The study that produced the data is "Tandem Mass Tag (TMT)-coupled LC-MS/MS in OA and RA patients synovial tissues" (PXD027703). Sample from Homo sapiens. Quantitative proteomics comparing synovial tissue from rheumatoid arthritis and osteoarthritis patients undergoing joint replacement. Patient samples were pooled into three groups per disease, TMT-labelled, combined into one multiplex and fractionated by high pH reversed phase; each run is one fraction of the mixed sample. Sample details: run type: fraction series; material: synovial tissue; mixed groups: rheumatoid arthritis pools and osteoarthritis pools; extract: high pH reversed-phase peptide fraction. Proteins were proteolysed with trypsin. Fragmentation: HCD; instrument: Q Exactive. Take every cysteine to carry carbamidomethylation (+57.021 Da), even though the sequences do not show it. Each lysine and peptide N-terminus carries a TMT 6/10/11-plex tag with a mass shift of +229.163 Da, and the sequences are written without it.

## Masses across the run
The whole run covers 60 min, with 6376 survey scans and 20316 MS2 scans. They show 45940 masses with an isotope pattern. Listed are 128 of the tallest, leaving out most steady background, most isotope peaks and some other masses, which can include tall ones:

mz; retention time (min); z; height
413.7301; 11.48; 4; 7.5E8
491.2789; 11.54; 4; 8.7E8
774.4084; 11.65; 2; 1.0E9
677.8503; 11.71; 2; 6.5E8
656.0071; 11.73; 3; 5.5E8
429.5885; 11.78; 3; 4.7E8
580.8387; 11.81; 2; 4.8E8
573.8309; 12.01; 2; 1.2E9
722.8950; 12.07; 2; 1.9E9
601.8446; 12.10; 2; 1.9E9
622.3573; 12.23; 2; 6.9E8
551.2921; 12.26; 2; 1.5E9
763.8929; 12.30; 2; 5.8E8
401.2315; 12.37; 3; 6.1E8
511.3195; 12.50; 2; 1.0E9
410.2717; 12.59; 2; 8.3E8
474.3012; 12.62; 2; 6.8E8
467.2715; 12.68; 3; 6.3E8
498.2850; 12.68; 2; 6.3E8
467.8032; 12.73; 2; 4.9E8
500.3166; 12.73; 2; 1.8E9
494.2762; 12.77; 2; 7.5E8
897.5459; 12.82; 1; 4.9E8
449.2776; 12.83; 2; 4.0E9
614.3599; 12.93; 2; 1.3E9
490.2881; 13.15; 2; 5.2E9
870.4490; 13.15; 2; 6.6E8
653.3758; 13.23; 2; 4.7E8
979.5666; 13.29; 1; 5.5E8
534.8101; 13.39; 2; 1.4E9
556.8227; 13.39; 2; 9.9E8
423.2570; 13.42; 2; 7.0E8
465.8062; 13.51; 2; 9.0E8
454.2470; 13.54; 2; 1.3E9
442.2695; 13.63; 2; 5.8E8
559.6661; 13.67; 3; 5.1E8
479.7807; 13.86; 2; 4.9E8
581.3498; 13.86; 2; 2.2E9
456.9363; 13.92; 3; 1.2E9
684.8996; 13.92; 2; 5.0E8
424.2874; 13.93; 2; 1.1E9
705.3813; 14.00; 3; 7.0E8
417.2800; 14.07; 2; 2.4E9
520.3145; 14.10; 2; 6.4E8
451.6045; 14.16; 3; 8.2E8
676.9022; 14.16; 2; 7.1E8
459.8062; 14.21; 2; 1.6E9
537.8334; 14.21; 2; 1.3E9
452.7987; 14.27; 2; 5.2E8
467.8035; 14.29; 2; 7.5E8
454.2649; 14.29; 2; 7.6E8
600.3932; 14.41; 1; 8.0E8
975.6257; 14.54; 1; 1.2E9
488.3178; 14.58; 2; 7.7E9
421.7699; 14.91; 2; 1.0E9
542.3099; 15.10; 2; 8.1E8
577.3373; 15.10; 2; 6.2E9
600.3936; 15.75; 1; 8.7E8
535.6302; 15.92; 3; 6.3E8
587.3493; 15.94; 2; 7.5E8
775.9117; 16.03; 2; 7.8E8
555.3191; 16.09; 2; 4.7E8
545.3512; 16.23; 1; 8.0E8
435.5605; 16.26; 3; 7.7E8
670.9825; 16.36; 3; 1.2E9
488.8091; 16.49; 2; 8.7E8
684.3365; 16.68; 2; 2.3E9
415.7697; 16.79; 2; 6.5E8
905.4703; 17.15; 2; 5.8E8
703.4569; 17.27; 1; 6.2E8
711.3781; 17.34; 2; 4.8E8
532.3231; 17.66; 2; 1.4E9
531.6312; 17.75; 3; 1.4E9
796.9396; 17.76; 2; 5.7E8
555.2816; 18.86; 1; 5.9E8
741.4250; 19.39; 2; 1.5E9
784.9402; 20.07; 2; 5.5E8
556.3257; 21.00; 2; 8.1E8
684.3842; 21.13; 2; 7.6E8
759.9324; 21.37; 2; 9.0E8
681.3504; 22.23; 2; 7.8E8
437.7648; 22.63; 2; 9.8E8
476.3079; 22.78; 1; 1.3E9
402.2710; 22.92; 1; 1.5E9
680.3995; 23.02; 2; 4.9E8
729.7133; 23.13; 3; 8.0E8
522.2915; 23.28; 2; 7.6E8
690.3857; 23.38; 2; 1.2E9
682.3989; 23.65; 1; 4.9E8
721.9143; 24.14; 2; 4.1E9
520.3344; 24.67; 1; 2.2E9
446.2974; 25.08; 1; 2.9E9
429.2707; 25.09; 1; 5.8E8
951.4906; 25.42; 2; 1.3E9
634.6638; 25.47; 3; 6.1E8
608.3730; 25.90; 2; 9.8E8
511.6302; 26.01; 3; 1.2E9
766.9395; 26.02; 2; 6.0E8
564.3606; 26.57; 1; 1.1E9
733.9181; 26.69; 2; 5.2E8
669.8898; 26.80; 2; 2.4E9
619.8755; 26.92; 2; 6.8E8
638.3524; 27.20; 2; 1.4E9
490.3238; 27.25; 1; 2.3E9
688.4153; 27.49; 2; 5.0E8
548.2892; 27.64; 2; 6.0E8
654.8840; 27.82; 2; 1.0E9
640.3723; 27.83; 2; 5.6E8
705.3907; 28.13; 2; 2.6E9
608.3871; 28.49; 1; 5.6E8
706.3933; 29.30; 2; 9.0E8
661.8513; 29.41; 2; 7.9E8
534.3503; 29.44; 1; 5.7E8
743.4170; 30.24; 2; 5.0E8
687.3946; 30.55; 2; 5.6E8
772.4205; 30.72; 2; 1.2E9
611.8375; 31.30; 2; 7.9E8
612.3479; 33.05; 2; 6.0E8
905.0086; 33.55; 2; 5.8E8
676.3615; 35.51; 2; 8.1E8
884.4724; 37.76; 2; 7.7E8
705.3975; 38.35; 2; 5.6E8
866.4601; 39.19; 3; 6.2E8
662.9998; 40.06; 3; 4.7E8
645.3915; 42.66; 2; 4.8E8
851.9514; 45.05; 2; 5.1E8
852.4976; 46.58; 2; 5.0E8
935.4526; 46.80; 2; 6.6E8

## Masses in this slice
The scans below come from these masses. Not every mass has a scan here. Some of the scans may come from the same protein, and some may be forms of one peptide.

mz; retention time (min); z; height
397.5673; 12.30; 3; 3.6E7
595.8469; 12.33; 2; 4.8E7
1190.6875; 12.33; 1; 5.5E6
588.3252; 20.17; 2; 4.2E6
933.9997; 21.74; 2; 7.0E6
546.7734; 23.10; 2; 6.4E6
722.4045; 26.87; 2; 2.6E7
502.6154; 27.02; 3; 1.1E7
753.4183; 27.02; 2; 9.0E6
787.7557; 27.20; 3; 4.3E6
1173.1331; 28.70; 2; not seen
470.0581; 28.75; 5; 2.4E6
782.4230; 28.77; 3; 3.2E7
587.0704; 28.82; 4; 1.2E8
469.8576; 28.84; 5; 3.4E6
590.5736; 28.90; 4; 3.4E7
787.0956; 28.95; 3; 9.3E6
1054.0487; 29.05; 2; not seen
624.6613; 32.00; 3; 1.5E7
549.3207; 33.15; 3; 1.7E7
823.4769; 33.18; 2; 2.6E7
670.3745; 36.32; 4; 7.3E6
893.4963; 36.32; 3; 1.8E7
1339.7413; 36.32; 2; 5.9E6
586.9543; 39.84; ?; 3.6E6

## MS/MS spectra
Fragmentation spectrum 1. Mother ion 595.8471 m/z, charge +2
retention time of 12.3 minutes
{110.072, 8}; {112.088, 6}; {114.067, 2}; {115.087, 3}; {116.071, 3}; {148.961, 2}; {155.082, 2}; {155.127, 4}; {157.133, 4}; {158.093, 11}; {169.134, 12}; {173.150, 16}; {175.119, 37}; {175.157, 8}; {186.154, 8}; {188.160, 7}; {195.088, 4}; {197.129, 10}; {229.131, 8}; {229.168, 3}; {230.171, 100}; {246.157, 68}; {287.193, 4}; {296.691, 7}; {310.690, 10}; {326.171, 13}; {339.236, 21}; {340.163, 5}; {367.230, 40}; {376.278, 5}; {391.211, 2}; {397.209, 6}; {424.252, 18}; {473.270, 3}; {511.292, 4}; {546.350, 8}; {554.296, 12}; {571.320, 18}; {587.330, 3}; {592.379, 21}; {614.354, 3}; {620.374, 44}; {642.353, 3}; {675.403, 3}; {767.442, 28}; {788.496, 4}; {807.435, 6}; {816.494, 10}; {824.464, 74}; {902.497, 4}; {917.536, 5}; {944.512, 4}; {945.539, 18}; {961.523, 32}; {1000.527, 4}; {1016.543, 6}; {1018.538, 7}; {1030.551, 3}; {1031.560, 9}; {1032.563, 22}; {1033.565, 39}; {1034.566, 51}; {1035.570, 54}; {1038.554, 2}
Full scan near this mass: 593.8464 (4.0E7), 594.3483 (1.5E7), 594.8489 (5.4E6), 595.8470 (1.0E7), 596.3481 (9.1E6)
Likeliest peptide: HGPVPVEAR
Reliability: secure
From: Tenascin-X (TNXB, P22105)
Identified fragments: 110.07 Imm-H | 112.09 Imm-R-NH3 | 155.08 int(GP) | 158.09 y1-NH3 | 169.13 int(PV-CO) | 175.12 y1 | 197.13 int(PV) | 229.13 y2-NH3 | 230.17 intact tag | 246.16 y2 | 310.69 b4 2+ | 326.17 int(PVE) | 339.24 a1 | 367.23 b1 | 397.21 int(PVEA) | 424.25 b2 | 473.27 b7 2+ | 554.30 y5-NH3 | 571.32 y5 | 587.33 precursor-NH3 2+ | 592.38 a4 | 620.37 b4 | 767.44 y7 | 788.50 a6 | 807.44 y8-NH3 | 816.49 b6 | 824.46 y8 | 945.54 b7

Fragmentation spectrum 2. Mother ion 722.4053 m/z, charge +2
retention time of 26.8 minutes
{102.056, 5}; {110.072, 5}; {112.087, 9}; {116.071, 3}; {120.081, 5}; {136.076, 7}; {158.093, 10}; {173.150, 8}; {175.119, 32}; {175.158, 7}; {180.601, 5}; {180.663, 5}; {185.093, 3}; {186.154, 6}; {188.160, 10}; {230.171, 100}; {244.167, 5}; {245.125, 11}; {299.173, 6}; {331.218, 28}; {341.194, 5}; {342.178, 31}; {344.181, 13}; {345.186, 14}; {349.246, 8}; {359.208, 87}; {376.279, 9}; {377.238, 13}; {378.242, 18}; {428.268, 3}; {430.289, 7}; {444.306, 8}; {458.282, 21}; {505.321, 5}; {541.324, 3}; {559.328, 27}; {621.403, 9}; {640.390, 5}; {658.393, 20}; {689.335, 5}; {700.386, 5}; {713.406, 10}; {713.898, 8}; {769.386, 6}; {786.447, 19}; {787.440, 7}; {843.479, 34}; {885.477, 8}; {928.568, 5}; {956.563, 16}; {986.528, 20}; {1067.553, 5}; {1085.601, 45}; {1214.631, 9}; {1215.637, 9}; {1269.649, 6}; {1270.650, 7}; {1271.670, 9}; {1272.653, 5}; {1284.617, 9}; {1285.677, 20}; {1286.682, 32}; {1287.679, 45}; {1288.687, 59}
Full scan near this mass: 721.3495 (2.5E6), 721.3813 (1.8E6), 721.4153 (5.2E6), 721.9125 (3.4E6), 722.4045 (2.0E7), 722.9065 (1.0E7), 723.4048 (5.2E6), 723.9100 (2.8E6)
Likeliest peptide: EVTVQGLEPSR
Reliability: secure
From: Tenascin-X (TNXB, P22105)
Identified fragments: 102.06 Imm-E | 112.09 Imm-R-NH3 | 158.09 y1-NH3 | 175.12 y1 | 185.09 int(PS) | 230.17 intact tag | 245.13 y2-NH3 | 299.17 int(QGL) | 331.22 a1 | 341.19 y3-H2O | 342.18 y3-NH3 | 359.21 b1 | 430.29 a2 | 458.28 b2 | 541.32 b3-H2O | 559.33 b3 | 640.39 b4-H2O | 658.39 b4 | 713.41 precursor-H2O 2+ | 713.90 precursor-NH3 2+ | 769.39 y7-NH3 | 786.45 b5 | 843.48 b6 | 885.48 y8 | 928.57 a7 | 956.56 b7 | 986.53 y9 | 1085.60 b8

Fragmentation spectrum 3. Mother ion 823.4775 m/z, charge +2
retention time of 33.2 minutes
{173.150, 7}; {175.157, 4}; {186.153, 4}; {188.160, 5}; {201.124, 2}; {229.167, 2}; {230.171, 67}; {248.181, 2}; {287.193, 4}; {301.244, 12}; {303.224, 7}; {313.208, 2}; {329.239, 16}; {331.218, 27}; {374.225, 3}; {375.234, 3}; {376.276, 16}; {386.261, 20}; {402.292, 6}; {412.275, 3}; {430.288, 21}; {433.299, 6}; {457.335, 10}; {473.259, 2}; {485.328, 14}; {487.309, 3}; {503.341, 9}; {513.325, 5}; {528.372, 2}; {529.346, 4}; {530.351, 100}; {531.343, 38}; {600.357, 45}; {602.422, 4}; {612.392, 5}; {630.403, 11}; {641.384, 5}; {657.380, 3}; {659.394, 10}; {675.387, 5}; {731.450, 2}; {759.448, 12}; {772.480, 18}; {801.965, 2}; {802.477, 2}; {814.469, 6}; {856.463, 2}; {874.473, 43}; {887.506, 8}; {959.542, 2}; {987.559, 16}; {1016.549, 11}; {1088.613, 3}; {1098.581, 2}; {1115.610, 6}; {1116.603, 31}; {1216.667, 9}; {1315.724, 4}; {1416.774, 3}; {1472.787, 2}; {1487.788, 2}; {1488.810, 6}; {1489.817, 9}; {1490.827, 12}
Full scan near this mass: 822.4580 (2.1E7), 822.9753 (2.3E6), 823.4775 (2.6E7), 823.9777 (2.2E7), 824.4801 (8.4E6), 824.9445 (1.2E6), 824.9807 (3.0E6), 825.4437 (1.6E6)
Likeliest peptide: TVTVEDLEPGK
Reliability: secure
From: Tenascin-X (TNXB, P22105)
Identified fragments: 201.12 int(VT) | 230.17 intact tag | 303.22 a1 | 331.22 b1 | 376.28 y1 | 402.29 a2 | 412.28 b2-H2O | 430.29 b2 | 433.30 y2 | 503.34 a3 | 513.33 b3-H2O | 530.35 y3 | 612.39 b4-H2O | 630.40 b4 | 641.38 y4-H2O | 659.39 y4 | 731.45 a5 | 759.45 b5 | 772.48 y5 | 814.47 precursor-H2O 2+ | 856.46 b6-H2O | 874.47 b6 | 887.51 y6 | 987.56 b7 | 1016.55 y7 | 1088.61 a8 | 1098.58 b8-H2O | 1115.61 y8 | 1116.60 b8 | 1216.67 y9 | 1315.72 y10

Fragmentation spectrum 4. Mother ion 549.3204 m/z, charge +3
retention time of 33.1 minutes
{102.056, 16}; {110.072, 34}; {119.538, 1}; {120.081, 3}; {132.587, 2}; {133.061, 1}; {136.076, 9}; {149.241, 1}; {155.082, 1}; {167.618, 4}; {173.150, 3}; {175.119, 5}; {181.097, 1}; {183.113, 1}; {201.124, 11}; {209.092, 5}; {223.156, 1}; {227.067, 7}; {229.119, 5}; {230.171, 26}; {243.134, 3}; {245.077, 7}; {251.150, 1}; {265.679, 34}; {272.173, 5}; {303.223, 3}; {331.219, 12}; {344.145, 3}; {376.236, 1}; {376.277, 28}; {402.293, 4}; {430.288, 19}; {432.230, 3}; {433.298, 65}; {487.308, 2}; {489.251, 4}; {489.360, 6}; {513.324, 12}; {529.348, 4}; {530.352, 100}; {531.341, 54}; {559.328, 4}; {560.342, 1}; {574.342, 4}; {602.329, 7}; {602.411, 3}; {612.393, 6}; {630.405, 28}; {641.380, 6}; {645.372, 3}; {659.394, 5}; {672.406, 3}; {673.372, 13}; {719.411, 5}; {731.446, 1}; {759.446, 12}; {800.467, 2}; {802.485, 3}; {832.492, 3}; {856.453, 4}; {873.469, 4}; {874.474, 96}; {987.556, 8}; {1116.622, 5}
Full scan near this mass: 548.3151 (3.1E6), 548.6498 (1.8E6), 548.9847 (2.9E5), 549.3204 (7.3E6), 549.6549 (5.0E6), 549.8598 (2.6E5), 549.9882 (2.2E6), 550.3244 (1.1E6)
Same neutral mass as scan 3, at another charge and at about the same time. Recurring here: scan 3's b4, b5, b6, b7, y1, y2, y3 and y4.
Likeliest peptide: TVTVEDLEPGK
Reliability: secure
From: Tenascin-X (TNXB, P22105)
Identified fragments: 102.06 Imm-E | 155.08 int(PG) | 183.11 int(VT-H2O) | 201.12 int(VT) | 227.07 int(ED-H2O) | 229.12 int(VE) | 230.17 intact tag | 243.13 int(LE) | 245.08 int(ED) | 265.68 y3 2+ | 303.22 a1 | 331.22 b1 | 344.15 int(VED) | 376.28 y1 | 402.29 a2 | 430.29 b2 | 433.30 y2 | 513.32 b3-H2O | 530.35 y3 | 531.34 b3 | 602.41 a4 | 612.39 b4-H2O | 630.41 b4 | 641.38 y4-H2O | 659.39 y4 | 759.45 b5 | 874.47 b6 | 987.56 b7

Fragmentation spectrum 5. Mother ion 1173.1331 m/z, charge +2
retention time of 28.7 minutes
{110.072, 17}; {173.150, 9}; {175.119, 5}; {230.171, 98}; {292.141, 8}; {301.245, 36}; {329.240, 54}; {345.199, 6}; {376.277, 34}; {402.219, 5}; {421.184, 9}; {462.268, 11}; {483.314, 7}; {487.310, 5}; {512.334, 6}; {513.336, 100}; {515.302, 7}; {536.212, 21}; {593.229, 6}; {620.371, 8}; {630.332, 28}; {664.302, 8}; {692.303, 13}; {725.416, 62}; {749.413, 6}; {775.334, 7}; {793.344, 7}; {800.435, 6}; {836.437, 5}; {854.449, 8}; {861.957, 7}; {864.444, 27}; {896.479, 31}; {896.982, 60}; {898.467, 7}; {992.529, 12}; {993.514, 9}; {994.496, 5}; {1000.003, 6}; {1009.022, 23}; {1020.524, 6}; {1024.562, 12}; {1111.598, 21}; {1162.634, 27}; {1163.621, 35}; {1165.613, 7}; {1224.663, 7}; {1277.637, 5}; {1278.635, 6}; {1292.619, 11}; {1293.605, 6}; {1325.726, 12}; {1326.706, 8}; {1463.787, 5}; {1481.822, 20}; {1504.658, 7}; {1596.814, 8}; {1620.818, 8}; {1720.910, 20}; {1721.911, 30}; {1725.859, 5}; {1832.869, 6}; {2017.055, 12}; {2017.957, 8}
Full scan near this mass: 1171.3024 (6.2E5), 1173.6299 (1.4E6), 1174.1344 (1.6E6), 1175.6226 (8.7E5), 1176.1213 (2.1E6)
Likeliest peptide: VPGHEDGVTISGLEPDHK
Reliability: secure
From: Tenascin-X (TNXB, P22105)
Identified fragments: 110.07 Imm-H | 230.17 intact tag | 292.14 int(PGH) | 301.25 a1 | 329.24 b1 | 376.28 y1 | 421.18 int(PGHE) | 483.31 b3 | 513.34 y2 | 536.21 int(PGHED) | 593.23 int(PGHEDG) | 620.37 b4 | 725.42 y4 | 749.41 b5 | 836.44 y5-H2O | 854.45 y5 | 864.44 b6 | 1000.00 y17-H2O 2+ | 1009.02 y17 2+ | 1020.52 b8 | 1024.56 y7 | 1111.60 y8 | 1224.66 y9 | 1325.73 y10 | 1463.79 y12-H2O | 1481.82 y12 | 1620.82 b14

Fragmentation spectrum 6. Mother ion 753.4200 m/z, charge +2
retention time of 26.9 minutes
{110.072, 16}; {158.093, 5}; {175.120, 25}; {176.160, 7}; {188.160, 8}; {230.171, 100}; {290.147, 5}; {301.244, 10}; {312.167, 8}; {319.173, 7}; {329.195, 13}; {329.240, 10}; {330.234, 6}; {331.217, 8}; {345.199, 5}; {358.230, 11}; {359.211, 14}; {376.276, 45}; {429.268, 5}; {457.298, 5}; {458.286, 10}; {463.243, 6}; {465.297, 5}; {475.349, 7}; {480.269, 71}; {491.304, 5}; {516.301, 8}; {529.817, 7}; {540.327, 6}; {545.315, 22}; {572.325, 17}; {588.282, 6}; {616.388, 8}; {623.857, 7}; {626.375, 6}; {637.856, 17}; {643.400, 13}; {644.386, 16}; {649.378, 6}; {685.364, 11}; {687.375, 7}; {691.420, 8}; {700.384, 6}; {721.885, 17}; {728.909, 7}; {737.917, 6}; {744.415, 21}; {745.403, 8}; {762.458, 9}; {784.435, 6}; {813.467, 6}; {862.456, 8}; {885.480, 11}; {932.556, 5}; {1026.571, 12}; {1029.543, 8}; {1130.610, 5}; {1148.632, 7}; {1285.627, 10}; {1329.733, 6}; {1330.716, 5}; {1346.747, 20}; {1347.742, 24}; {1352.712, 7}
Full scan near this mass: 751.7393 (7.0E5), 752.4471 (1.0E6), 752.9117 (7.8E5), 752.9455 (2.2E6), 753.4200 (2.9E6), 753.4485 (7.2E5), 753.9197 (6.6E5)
Likeliest peptide: EVSVPGLDPAHR
Reliability: secure
From: Tenascin-X (TNXB, P22105)
Identified fragments: 110.07 Imm-H | 158.09 y1-NH3 | 175.12 y1 | 230.17 intact tag | 331.22 a1 | 359.21 b1 | 458.29 b2 | 463.24 y4-NH3 | 480.27 y4 | 545.32 b3 | 616.39 a4 | 626.38 b4-H2O | 644.39 b4 | 744.42 precursor-H2O 2+ | 862.46 y8 | 1026.57 b8
Probable co-eluting peptide: VQDQLSEVK, charge 2, m/z 752.44; its peaks: 376.28 y1 | 457.30 b2 | 475.35 y2 | 572.33 b3 | 691.42 y4 | 700.38 b4 | 813.47 b5 | 1029.54 b7

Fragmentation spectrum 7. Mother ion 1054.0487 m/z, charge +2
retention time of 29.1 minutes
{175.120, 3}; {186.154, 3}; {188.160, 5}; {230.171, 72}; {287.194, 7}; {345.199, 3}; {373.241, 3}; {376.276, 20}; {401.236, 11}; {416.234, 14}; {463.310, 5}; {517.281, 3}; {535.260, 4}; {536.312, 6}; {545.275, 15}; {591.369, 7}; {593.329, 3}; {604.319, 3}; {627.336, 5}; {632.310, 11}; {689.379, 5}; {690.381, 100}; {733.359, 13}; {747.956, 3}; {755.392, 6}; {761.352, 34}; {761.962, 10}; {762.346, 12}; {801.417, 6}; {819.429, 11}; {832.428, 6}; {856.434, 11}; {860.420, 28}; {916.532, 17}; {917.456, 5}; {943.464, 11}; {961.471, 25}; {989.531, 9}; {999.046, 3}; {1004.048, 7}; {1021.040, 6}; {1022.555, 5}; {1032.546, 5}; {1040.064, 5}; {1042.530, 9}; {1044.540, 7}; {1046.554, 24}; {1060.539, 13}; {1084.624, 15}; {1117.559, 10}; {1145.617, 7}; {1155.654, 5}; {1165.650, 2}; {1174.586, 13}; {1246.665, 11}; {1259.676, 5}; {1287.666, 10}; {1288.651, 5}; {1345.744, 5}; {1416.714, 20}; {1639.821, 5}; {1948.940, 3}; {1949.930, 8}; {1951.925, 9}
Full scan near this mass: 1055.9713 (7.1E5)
Likeliest peptide: GEESEVTVGGLEPGCK via the M+1 peak
Reliability: secure
From: Tenascin-X (TNXB, P22105)
Identified fragments: 230.17 intact tag | 287.19 b1 | 376.28 y1 | 416.23 b2 | 517.28 a3 | 536.31 y2 | 545.28 b3 | 593.33 y3 | 604.32 a4 | 632.31 b4 | 690.38 y4 | 733.36 a5 | 761.35 b5 | 801.42 y5-H2O | 819.43 y5 | 832.43 a6 | 860.42 b6 | 943.46 b7-H2O | 961.47 b7 | 989.53 y7 | 1032.55 a8 | 1042.53 b8-H2O | 1044.54 precursor-H2O 2+ | 1046.55 y8 | 1060.54 b8 | 1117.56 b9 | 1145.62 y9 | 1174.59 b10 | 1246.67 y10 | 1259.68 a11 | 1287.67 b11 | 1345.74 y11 | 1416.71 b12

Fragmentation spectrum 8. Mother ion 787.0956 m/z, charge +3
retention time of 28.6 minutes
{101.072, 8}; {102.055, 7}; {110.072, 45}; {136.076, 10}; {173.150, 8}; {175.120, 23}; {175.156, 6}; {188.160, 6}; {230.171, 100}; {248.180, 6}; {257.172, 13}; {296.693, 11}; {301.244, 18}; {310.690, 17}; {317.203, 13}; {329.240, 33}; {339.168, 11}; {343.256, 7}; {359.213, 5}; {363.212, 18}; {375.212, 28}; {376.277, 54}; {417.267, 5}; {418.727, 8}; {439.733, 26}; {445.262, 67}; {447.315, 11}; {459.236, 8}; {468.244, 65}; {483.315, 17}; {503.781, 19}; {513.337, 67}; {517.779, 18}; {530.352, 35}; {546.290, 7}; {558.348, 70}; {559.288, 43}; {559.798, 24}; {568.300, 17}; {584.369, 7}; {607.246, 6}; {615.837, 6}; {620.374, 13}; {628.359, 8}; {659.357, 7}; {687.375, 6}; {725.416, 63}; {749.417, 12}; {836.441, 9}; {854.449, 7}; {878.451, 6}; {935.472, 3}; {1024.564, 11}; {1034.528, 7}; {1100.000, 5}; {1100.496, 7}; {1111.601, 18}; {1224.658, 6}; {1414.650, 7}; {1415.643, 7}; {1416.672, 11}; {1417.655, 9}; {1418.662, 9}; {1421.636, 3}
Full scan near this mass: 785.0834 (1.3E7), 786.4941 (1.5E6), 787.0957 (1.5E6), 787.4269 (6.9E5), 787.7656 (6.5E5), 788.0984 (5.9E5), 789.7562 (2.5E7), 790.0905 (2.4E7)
Likeliest peptide: VPGHEEGVTISGLEPDHK
Reliability: secure
From: Tenascin-X (TNXB, P22105)
Identified fragments: 102.06 Imm-E | 110.07 Imm-H | 230.17 intact tag | 257.17 y2 2+ | 301.24 a1 | 310.69 b4 2+ | 329.24 b1 | 363.21 y4 2+ | 375.21 b5 2+ | 376.28 y1 | 418.73 y5-H2O 2+ | 439.73 b6 2+ | 459.24 b7-H2O 2+ | 468.24 b7 2+ | 483.32 b3 | 503.78 y7-H2O 2+ | 513.34 y2 | 517.78 b8 2+ | 568.30 b9 2+ | 607.25 int(PGHEEG) | 615.84 b10-H2O 2+ | 620.37 b4 | 628.36 y3 | 659.36 b11-H2O 2+ | 725.42 y4 | 749.42 b5 | 836.44 y5-H2O | 878.45 b6 | 935.47 b7 | 1024.56 y7 | 1111.60 y8

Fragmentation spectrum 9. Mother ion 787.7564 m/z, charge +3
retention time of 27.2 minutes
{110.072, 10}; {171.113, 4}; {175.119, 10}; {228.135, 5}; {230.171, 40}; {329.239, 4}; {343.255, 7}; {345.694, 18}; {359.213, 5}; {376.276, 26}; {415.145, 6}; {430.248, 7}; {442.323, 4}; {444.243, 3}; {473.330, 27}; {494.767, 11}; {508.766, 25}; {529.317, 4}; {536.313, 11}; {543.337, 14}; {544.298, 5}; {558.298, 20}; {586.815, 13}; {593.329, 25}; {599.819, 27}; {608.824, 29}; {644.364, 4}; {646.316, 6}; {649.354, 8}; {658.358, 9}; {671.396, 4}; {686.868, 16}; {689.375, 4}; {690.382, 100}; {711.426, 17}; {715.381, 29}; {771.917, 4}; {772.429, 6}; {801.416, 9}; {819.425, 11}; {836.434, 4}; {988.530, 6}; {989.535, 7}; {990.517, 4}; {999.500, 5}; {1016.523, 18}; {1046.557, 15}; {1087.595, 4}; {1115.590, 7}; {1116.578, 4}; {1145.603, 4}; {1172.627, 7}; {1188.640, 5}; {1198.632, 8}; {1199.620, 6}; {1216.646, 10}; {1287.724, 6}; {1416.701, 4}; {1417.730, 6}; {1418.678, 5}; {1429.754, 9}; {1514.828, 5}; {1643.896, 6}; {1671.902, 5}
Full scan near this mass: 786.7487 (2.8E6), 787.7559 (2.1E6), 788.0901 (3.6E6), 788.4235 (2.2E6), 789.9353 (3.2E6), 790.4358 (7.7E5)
Likeliest peptide: VRGEESEVTVGGLEPGCK
Reliability: secure
From: Tenascin-X (TNXB, P22105)
Identified fragments: 171.11 int(GL) | 228.14 int(GGL) | 230.17 intact tag | 329.24 b1 | 345.69 y4 2+ | 376.28 y1 | 444.24 b6 2+ | 508.77 b7 2+ | 536.31 y2 | 558.30 b8 2+ | 593.33 y3 | 599.82 b9-H2O 2+ | 608.82 b9 2+ | 649.35 b10-H2O 2+ | 658.36 b10 2+ | 671.40 b4 | 686.87 b11 2+ | 690.38 y4 | 715.38 b12 2+ | 771.92 b13 2+ | 801.42 y5-H2O | 819.43 y5 | 836.43 b14 2+ | 988.53 a7 | 989.54 y7 | 999.50 b7-NH3 | 1016.52 b7 | 1046.56 y8 | 1087.60 a8 | 1115.59 b8 | 1188.64 a9 | 1198.63 b9-H2O | 1199.62 b9-NH3 | 1216.65 b9 | 1429.75 b12

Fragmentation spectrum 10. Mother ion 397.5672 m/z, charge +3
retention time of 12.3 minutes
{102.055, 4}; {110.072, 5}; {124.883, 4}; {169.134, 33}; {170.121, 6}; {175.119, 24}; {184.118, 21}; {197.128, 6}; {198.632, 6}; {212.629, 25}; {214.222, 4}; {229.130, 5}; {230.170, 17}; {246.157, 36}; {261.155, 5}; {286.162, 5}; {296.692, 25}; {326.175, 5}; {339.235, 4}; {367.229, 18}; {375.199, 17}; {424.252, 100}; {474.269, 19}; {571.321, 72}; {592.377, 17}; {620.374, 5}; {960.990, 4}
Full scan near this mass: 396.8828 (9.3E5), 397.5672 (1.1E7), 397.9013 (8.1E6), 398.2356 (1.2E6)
The same neutral mass as scan 1, in a different charge state and at about the same time. Shared peaks include that scan's b1, b2, b4, y1, y2 and y5.
Likeliest peptide: HGPVPVEAR
Reliability: secure
From: Tenascin-X (TNXB, P22105)
Identified fragments: 102.06 Imm-E | 110.07 Imm-H | 169.13 int(PV-CO) | 175.12 y1 | 184.12 b1 2+ | 197.13 int(PV) | 212.63 b2 2+ | 229.13 y2-NH3 | 230.17 intact tag | 246.16 y2 | 261.16 b3 2+ | 286.16 y5 2+ | 339.24 a1 | 367.23 b1 | 375.20 y3 | 424.25 b2 | 474.27 y4 | 571.32 y5 | 592.38 a4 | 620.37 b4

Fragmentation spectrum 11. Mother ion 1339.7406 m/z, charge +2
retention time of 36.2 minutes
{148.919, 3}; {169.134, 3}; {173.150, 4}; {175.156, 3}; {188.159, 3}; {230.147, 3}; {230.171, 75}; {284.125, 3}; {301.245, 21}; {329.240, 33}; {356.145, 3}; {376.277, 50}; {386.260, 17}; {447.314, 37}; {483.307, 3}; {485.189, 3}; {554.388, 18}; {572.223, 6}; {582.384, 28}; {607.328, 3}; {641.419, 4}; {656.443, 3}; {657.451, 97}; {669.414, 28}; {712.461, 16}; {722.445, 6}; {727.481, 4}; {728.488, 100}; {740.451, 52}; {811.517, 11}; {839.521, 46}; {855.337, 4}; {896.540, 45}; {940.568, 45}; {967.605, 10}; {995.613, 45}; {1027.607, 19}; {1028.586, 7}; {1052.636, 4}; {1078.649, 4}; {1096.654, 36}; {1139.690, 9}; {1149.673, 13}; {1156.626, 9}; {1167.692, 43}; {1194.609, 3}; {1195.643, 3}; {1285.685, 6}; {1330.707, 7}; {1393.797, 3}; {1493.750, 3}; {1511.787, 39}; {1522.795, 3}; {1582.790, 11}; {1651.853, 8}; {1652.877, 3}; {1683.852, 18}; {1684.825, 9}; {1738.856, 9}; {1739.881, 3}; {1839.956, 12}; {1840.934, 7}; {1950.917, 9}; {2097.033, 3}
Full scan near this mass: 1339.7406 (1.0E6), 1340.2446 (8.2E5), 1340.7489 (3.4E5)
Likeliest peptide: VGPVSAVGVTAPEEESPDAPLAK
Reliability: secure
From: Tenascin-X (TNXB, P22105)
Identified fragments: 230.17 intact tag | 284.13 int(PDA) | 301.25 a1 | 329.24 b1 | 356.15 int(PEE) | 376.28 y1 | 386.26 b2 | 447.31 y2 | 483.31 b3 | 485.19 int(PEEE) | 554.39 a4 | 572.22 int(PEEES) | 582.38 b4 | 641.42 a5 | 657.45 y4 | 669.41 b5 | 712.46 a6 | 722.45 b6-H2O | 728.49 y5 | 740.45 b6 | 839.52 b7 | 896.54 b8 | 940.57 y7 | 995.61 b9 | 1027.61 y8 | 1078.65 b10-H2O | 1096.65 b10 | 1149.67 b11-H2O | 1156.63 y9 | 1167.69 b11 | 1285.69 y10 | 1393.80 b13 | 1493.75 y12-H2O | 1511.79 y12 | 1651.85 b15 | 1683.85 y14 | 1839.96 y16

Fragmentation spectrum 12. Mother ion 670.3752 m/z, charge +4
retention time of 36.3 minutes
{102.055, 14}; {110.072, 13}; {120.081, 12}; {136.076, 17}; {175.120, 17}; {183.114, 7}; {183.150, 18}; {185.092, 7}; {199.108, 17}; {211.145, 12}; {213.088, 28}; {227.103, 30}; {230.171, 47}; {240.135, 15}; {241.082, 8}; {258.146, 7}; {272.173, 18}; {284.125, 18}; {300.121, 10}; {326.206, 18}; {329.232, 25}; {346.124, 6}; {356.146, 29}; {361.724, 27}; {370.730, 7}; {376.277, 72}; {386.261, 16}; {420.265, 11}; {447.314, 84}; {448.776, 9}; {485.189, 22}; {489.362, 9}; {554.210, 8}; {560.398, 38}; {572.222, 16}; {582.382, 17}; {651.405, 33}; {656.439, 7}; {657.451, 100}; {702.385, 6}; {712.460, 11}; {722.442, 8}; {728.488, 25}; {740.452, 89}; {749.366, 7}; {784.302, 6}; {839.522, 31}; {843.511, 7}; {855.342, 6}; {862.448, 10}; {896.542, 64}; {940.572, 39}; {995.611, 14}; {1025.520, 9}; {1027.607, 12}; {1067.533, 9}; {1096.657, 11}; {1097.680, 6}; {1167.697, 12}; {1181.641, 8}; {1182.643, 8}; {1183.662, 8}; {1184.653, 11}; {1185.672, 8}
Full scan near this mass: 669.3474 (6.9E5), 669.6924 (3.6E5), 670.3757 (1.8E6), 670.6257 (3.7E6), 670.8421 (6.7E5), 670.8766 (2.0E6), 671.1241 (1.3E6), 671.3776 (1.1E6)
The same neutral mass as scan 11, in a different charge state and at about the same time. Shared peaks include that scan's b10, b11, y1, y2, y4, y5, y7 and y8.
Likeliest peptide: VGPVSAVGVTAPEEESPDAPLAK
Reliability: secure
From: Tenascin-X (TNXB, P22105)
Identified fragments: 102.06 Imm-E | 183.15 int(PL-CO) | 185.09 int(SP) | 199.11 int(PE-CO) | 211.15 int(PL) | 213.09 int(PD) | 227.10 int(PE) | 230.17 intact tag | 240.14 int(VSA-H2O) | 258.15 int(VSA) | 284.13 int(PDA) | 300.12 int(SPD) | 329.23 y4 2+ | 346.12 int(EES) | 356.15 int(PEE) | 376.28 y1 | 386.26 b2 | 447.31 y2 | 485.19 int(PEEE) | 560.40 y3 | 572.22 int(PEEES) | 582.38 b4 | 651.41 b5-H2O | 657.45 y4 | 712.46 a6 | 722.44 b6-H2O | 728.49 y5 | 740.45 b6 | 839.52 b7 | 843.51 y6 | 896.54 b8 | 940.57 y7 | 995.61 b9 | 1027.61 y8 | 1096.66 b10 | 1167.70 b11

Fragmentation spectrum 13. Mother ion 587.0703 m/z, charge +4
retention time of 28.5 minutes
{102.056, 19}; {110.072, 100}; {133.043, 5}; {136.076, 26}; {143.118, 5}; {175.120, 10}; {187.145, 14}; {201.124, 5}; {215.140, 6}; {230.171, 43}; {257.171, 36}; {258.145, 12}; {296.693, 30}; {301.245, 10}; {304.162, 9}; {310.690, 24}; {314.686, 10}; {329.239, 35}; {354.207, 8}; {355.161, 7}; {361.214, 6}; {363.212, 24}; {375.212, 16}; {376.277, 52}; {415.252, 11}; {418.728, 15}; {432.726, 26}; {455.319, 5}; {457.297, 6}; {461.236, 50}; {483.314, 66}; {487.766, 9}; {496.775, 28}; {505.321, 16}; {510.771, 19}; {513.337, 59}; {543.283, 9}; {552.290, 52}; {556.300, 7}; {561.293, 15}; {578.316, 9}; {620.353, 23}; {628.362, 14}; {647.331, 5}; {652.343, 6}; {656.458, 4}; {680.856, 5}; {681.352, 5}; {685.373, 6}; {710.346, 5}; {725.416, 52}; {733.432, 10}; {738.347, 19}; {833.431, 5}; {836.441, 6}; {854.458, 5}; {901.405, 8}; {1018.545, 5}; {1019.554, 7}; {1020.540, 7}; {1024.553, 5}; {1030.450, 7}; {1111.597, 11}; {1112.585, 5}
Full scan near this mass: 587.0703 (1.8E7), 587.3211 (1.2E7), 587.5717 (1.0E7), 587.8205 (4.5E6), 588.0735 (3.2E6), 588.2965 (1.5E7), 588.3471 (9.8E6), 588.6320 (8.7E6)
The same neutral mass as scan 5, at another charge and at about the same time. Recurring here: scan 5's b1, b3, b8, y1, y2, y4, y5 and y8.
Likeliest peptide: VPGHEDGVTISGLEPDHK
Reliability: secure
From: Tenascin-X (TNXB, P22105)
Identified fragments: 102.06 Imm-E | 110.07 Imm-H | 187.15 int(TI-CO) | 201.12 int(VT) | 215.14 int(TI) | 230.17 intact tag | 257.17 y2 2+ | 258.15 int(GVT) | 301.25 a1 | 310.69 b4 2+ | 314.69 y3 2+ | 329.24 b1 | 354.21 y4-H2O 2+ | 363.21 y4 2+ | 375.21 b5 2+ | 376.28 y1 | 418.73 y5-H2O 2+ | 432.73 b6 2+ | 455.32 a3 | 461.24 b7 2+ | 483.31 b3 | 510.77 b8 2+ | 513.34 y2 | 552.29 b9-H2O 2+ | 556.30 y8 2+ | 561.29 b9 2+ | 628.36 y3 | 652.34 b11-H2O 2+ | 680.86 b12-H2O 2+ | 681.35 b12-H2O 2+ isotope | 725.42 y4 | 836.44 y5-H2O | 854.46 y5 | 1020.54 b8 | 1111.60 y8

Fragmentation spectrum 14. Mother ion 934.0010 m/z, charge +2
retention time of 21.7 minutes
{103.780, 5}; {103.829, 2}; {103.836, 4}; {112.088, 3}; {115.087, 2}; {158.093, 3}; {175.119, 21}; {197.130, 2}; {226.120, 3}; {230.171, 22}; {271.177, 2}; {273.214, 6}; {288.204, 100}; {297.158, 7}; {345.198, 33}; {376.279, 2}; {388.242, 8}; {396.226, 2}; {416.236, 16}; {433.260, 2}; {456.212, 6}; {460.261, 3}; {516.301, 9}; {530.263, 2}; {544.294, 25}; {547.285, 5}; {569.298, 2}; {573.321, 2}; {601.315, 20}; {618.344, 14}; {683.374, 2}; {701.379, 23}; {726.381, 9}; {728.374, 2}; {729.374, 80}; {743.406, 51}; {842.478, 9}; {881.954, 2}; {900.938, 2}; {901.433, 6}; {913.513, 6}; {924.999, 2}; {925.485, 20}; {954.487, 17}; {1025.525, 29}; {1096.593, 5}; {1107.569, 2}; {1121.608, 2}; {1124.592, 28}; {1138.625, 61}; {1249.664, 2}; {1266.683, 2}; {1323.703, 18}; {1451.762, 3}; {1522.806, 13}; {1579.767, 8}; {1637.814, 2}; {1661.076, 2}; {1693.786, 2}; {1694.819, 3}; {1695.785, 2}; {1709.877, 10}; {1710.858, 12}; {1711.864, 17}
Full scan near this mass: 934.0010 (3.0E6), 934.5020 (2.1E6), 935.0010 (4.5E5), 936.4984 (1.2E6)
Likeliest peptide: DAQGQPQAVPVSGDLR
Reliability: secure
From: Tenascin-X (TNXB, P22105)
Identified fragments: 112.09 Imm-R-NH3 | 158.09 y1-NH3 | 175.12 y1 | 197.13 int(VP) | 226.12 int(QP) | 230.17 intact tag | 271.18 y2-NH3 | 288.20 y2 | 297.16 int(PQA) | 345.20 b1 | 388.24 a2 | 396.23 int(PQAV) | 416.24 b2 | 456.21 int(PVSGD) | 516.30 a3 | 530.26 y5-NH3 | 544.29 b3 | 547.29 y5 | 569.30 int(PVSGDL) | 573.32 a4 | 601.32 b4 | 701.38 a5 | 726.38 y14 2+ | 729.37 b5 | 743.41 y7 | 842.48 y8 | 913.51 y9 | 925.00 precursor-H2O 2+ | 925.49 precursor-NH3 2+ | 954.49 b7 | 1025.53 b8 | 1096.59 a9 | 1107.57 b9-NH3 | 1121.61 y11-NH3 | 1124.59 b9 | 1138.63 y11 | 1249.66 y12-NH3 | 1266.68 y12 | 1323.70 y13 | 1451.76 y14 | 1522.81 y15

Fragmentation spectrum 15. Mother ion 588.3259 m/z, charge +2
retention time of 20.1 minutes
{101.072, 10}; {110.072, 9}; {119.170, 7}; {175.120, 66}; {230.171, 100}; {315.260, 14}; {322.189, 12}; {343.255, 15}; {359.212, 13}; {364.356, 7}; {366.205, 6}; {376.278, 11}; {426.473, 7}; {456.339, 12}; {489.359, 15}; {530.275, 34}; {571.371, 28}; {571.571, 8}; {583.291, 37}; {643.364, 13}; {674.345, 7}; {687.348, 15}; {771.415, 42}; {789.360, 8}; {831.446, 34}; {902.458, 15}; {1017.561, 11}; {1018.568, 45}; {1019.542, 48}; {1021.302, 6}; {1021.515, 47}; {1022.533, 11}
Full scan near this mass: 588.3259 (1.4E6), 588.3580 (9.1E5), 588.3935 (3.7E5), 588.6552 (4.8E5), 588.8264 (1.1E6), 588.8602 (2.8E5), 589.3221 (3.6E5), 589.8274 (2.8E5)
Likeliest peptide: DGQLQMVR
Reliability: secure
From: Tenascin-X (TNXB, P22105)
Identified fragments: 101.07 Imm-Q | 175.12 y1 | 230.17 intact tag | 530.28 b3 | 643.36 b4 | 771.42 b5 | 831.45 y7 | 902.46 b6

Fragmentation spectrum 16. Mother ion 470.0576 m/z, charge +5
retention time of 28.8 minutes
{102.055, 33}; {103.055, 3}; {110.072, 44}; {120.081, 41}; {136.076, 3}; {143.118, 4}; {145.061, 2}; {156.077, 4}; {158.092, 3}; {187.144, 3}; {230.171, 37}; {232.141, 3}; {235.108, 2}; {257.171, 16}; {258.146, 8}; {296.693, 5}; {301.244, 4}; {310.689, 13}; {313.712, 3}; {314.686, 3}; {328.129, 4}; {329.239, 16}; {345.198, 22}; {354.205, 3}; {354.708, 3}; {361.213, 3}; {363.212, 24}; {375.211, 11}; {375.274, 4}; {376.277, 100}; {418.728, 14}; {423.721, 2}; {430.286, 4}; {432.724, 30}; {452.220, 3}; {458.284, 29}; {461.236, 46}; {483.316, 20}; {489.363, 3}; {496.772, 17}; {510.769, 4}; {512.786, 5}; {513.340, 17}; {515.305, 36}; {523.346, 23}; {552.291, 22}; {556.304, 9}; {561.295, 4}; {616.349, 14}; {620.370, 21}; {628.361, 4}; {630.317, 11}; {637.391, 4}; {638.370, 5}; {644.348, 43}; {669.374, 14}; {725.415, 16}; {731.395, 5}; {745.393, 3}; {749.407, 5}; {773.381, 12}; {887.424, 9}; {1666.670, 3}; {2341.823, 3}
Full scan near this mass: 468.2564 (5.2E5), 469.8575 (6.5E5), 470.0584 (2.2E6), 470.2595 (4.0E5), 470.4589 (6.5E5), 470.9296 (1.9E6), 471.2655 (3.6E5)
Likeliest peptide: VPGHEDGVTISGLEPDHK via the M+1 peak
Reliability: secure
From: Tenascin-X (TNXB, P22105)
Identified fragments: 102.06 Imm-E | 110.07 Imm-H | 145.06 int(SG) | 230.17 intact tag | 257.17 y2 2+ | 258.15 int(GVT) | 301.24 a1 | 310.69 b4 2+ | 314.69 y3 2+ | 329.24 b1 | 354.21 y4-H2O 2+ | 354.71 y4-H2O 2+ isotope | 363.21 y4 2+ | 375.21 b5 2+ | 376.28 y1 | 418.73 y5-H2O 2+ | 423.72 b6-H2O 2+ | 432.72 b6 2+ | 461.24 b7 2+ | 483.32 b3 | 510.77 b8 2+ | 512.79 y7 2+ | 513.34 y2 | 552.29 b9-H2O 2+ | 556.30 y8 2+ | 561.30 b9 2+ | 620.37 b4 | 628.36 y3 | 725.42 y4 | 731.40 b5-H2O | 749.41 b5

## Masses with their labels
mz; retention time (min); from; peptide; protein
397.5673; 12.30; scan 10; HGPVPVEAR; TNXB
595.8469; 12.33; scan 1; HGPVPVEAR; TNXB
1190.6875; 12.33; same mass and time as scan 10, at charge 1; HGPVPVEAR; TNXB
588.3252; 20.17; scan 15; DGQLQMVR; TNXB
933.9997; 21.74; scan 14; DAQGQPQAVPVSGDLR; TNXB
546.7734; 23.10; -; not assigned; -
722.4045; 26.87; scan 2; EVTVQGLEPSR; TNXB
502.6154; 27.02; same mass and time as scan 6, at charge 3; EVSVPGLDPAHR; TNXB
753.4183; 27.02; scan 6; EVSVPGLDPAHR; TNXB
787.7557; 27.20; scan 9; VRGEESEVTVGGLEPGCK; TNXB
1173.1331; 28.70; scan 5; VPGHEDGVTISGLEPDHK; TNXB
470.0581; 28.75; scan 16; VPGHEDGVTISGLEPDHK via the M+1 peak; TNXB
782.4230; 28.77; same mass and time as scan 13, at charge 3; VPGHEDGVTISGLEPDHK; TNXB
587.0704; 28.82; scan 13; VPGHEDGVTISGLEPDHK; TNXB
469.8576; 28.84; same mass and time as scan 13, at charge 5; VPGHEDGVTISGLEPDHK; TNXB
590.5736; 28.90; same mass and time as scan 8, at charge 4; VPGHEEGVTISGLEPDHK; TNXB
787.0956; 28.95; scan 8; VPGHEEGVTISGLEPDHK; TNXB
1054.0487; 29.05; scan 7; GEESEVTVGGLEPGCK via the M+1 peak; TNXB
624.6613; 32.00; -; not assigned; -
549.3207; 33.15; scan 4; TVTVEDLEPGK; TNXB
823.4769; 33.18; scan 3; TVTVEDLEPGK; TNXB
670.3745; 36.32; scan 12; VGPVSAVGVTAPEEESPDAPLAK; TNXB
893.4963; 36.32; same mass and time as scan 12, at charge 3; VGPVSAVGVTAPEEESPDAPLAK; TNXB
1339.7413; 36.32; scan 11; VGPVSAVGVTAPEEESPDAPLAK; TNXB
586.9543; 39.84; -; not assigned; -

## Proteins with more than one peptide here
- Scans 1, 2, 3, 4, 5, 6, 7, 8, 9, 10, 11, 12, 13, 14, 15 and 16: 11 peptides of Tenascin-X (TNXB, P22105). These scans cover residues 1828-1839, 1919-1926, 2033-2050, 2172-2194, 2240-2257, 2998-3015, 3298-3313, 3339-3347, 3407-3417 and 3501-3511 of its 4244 residues.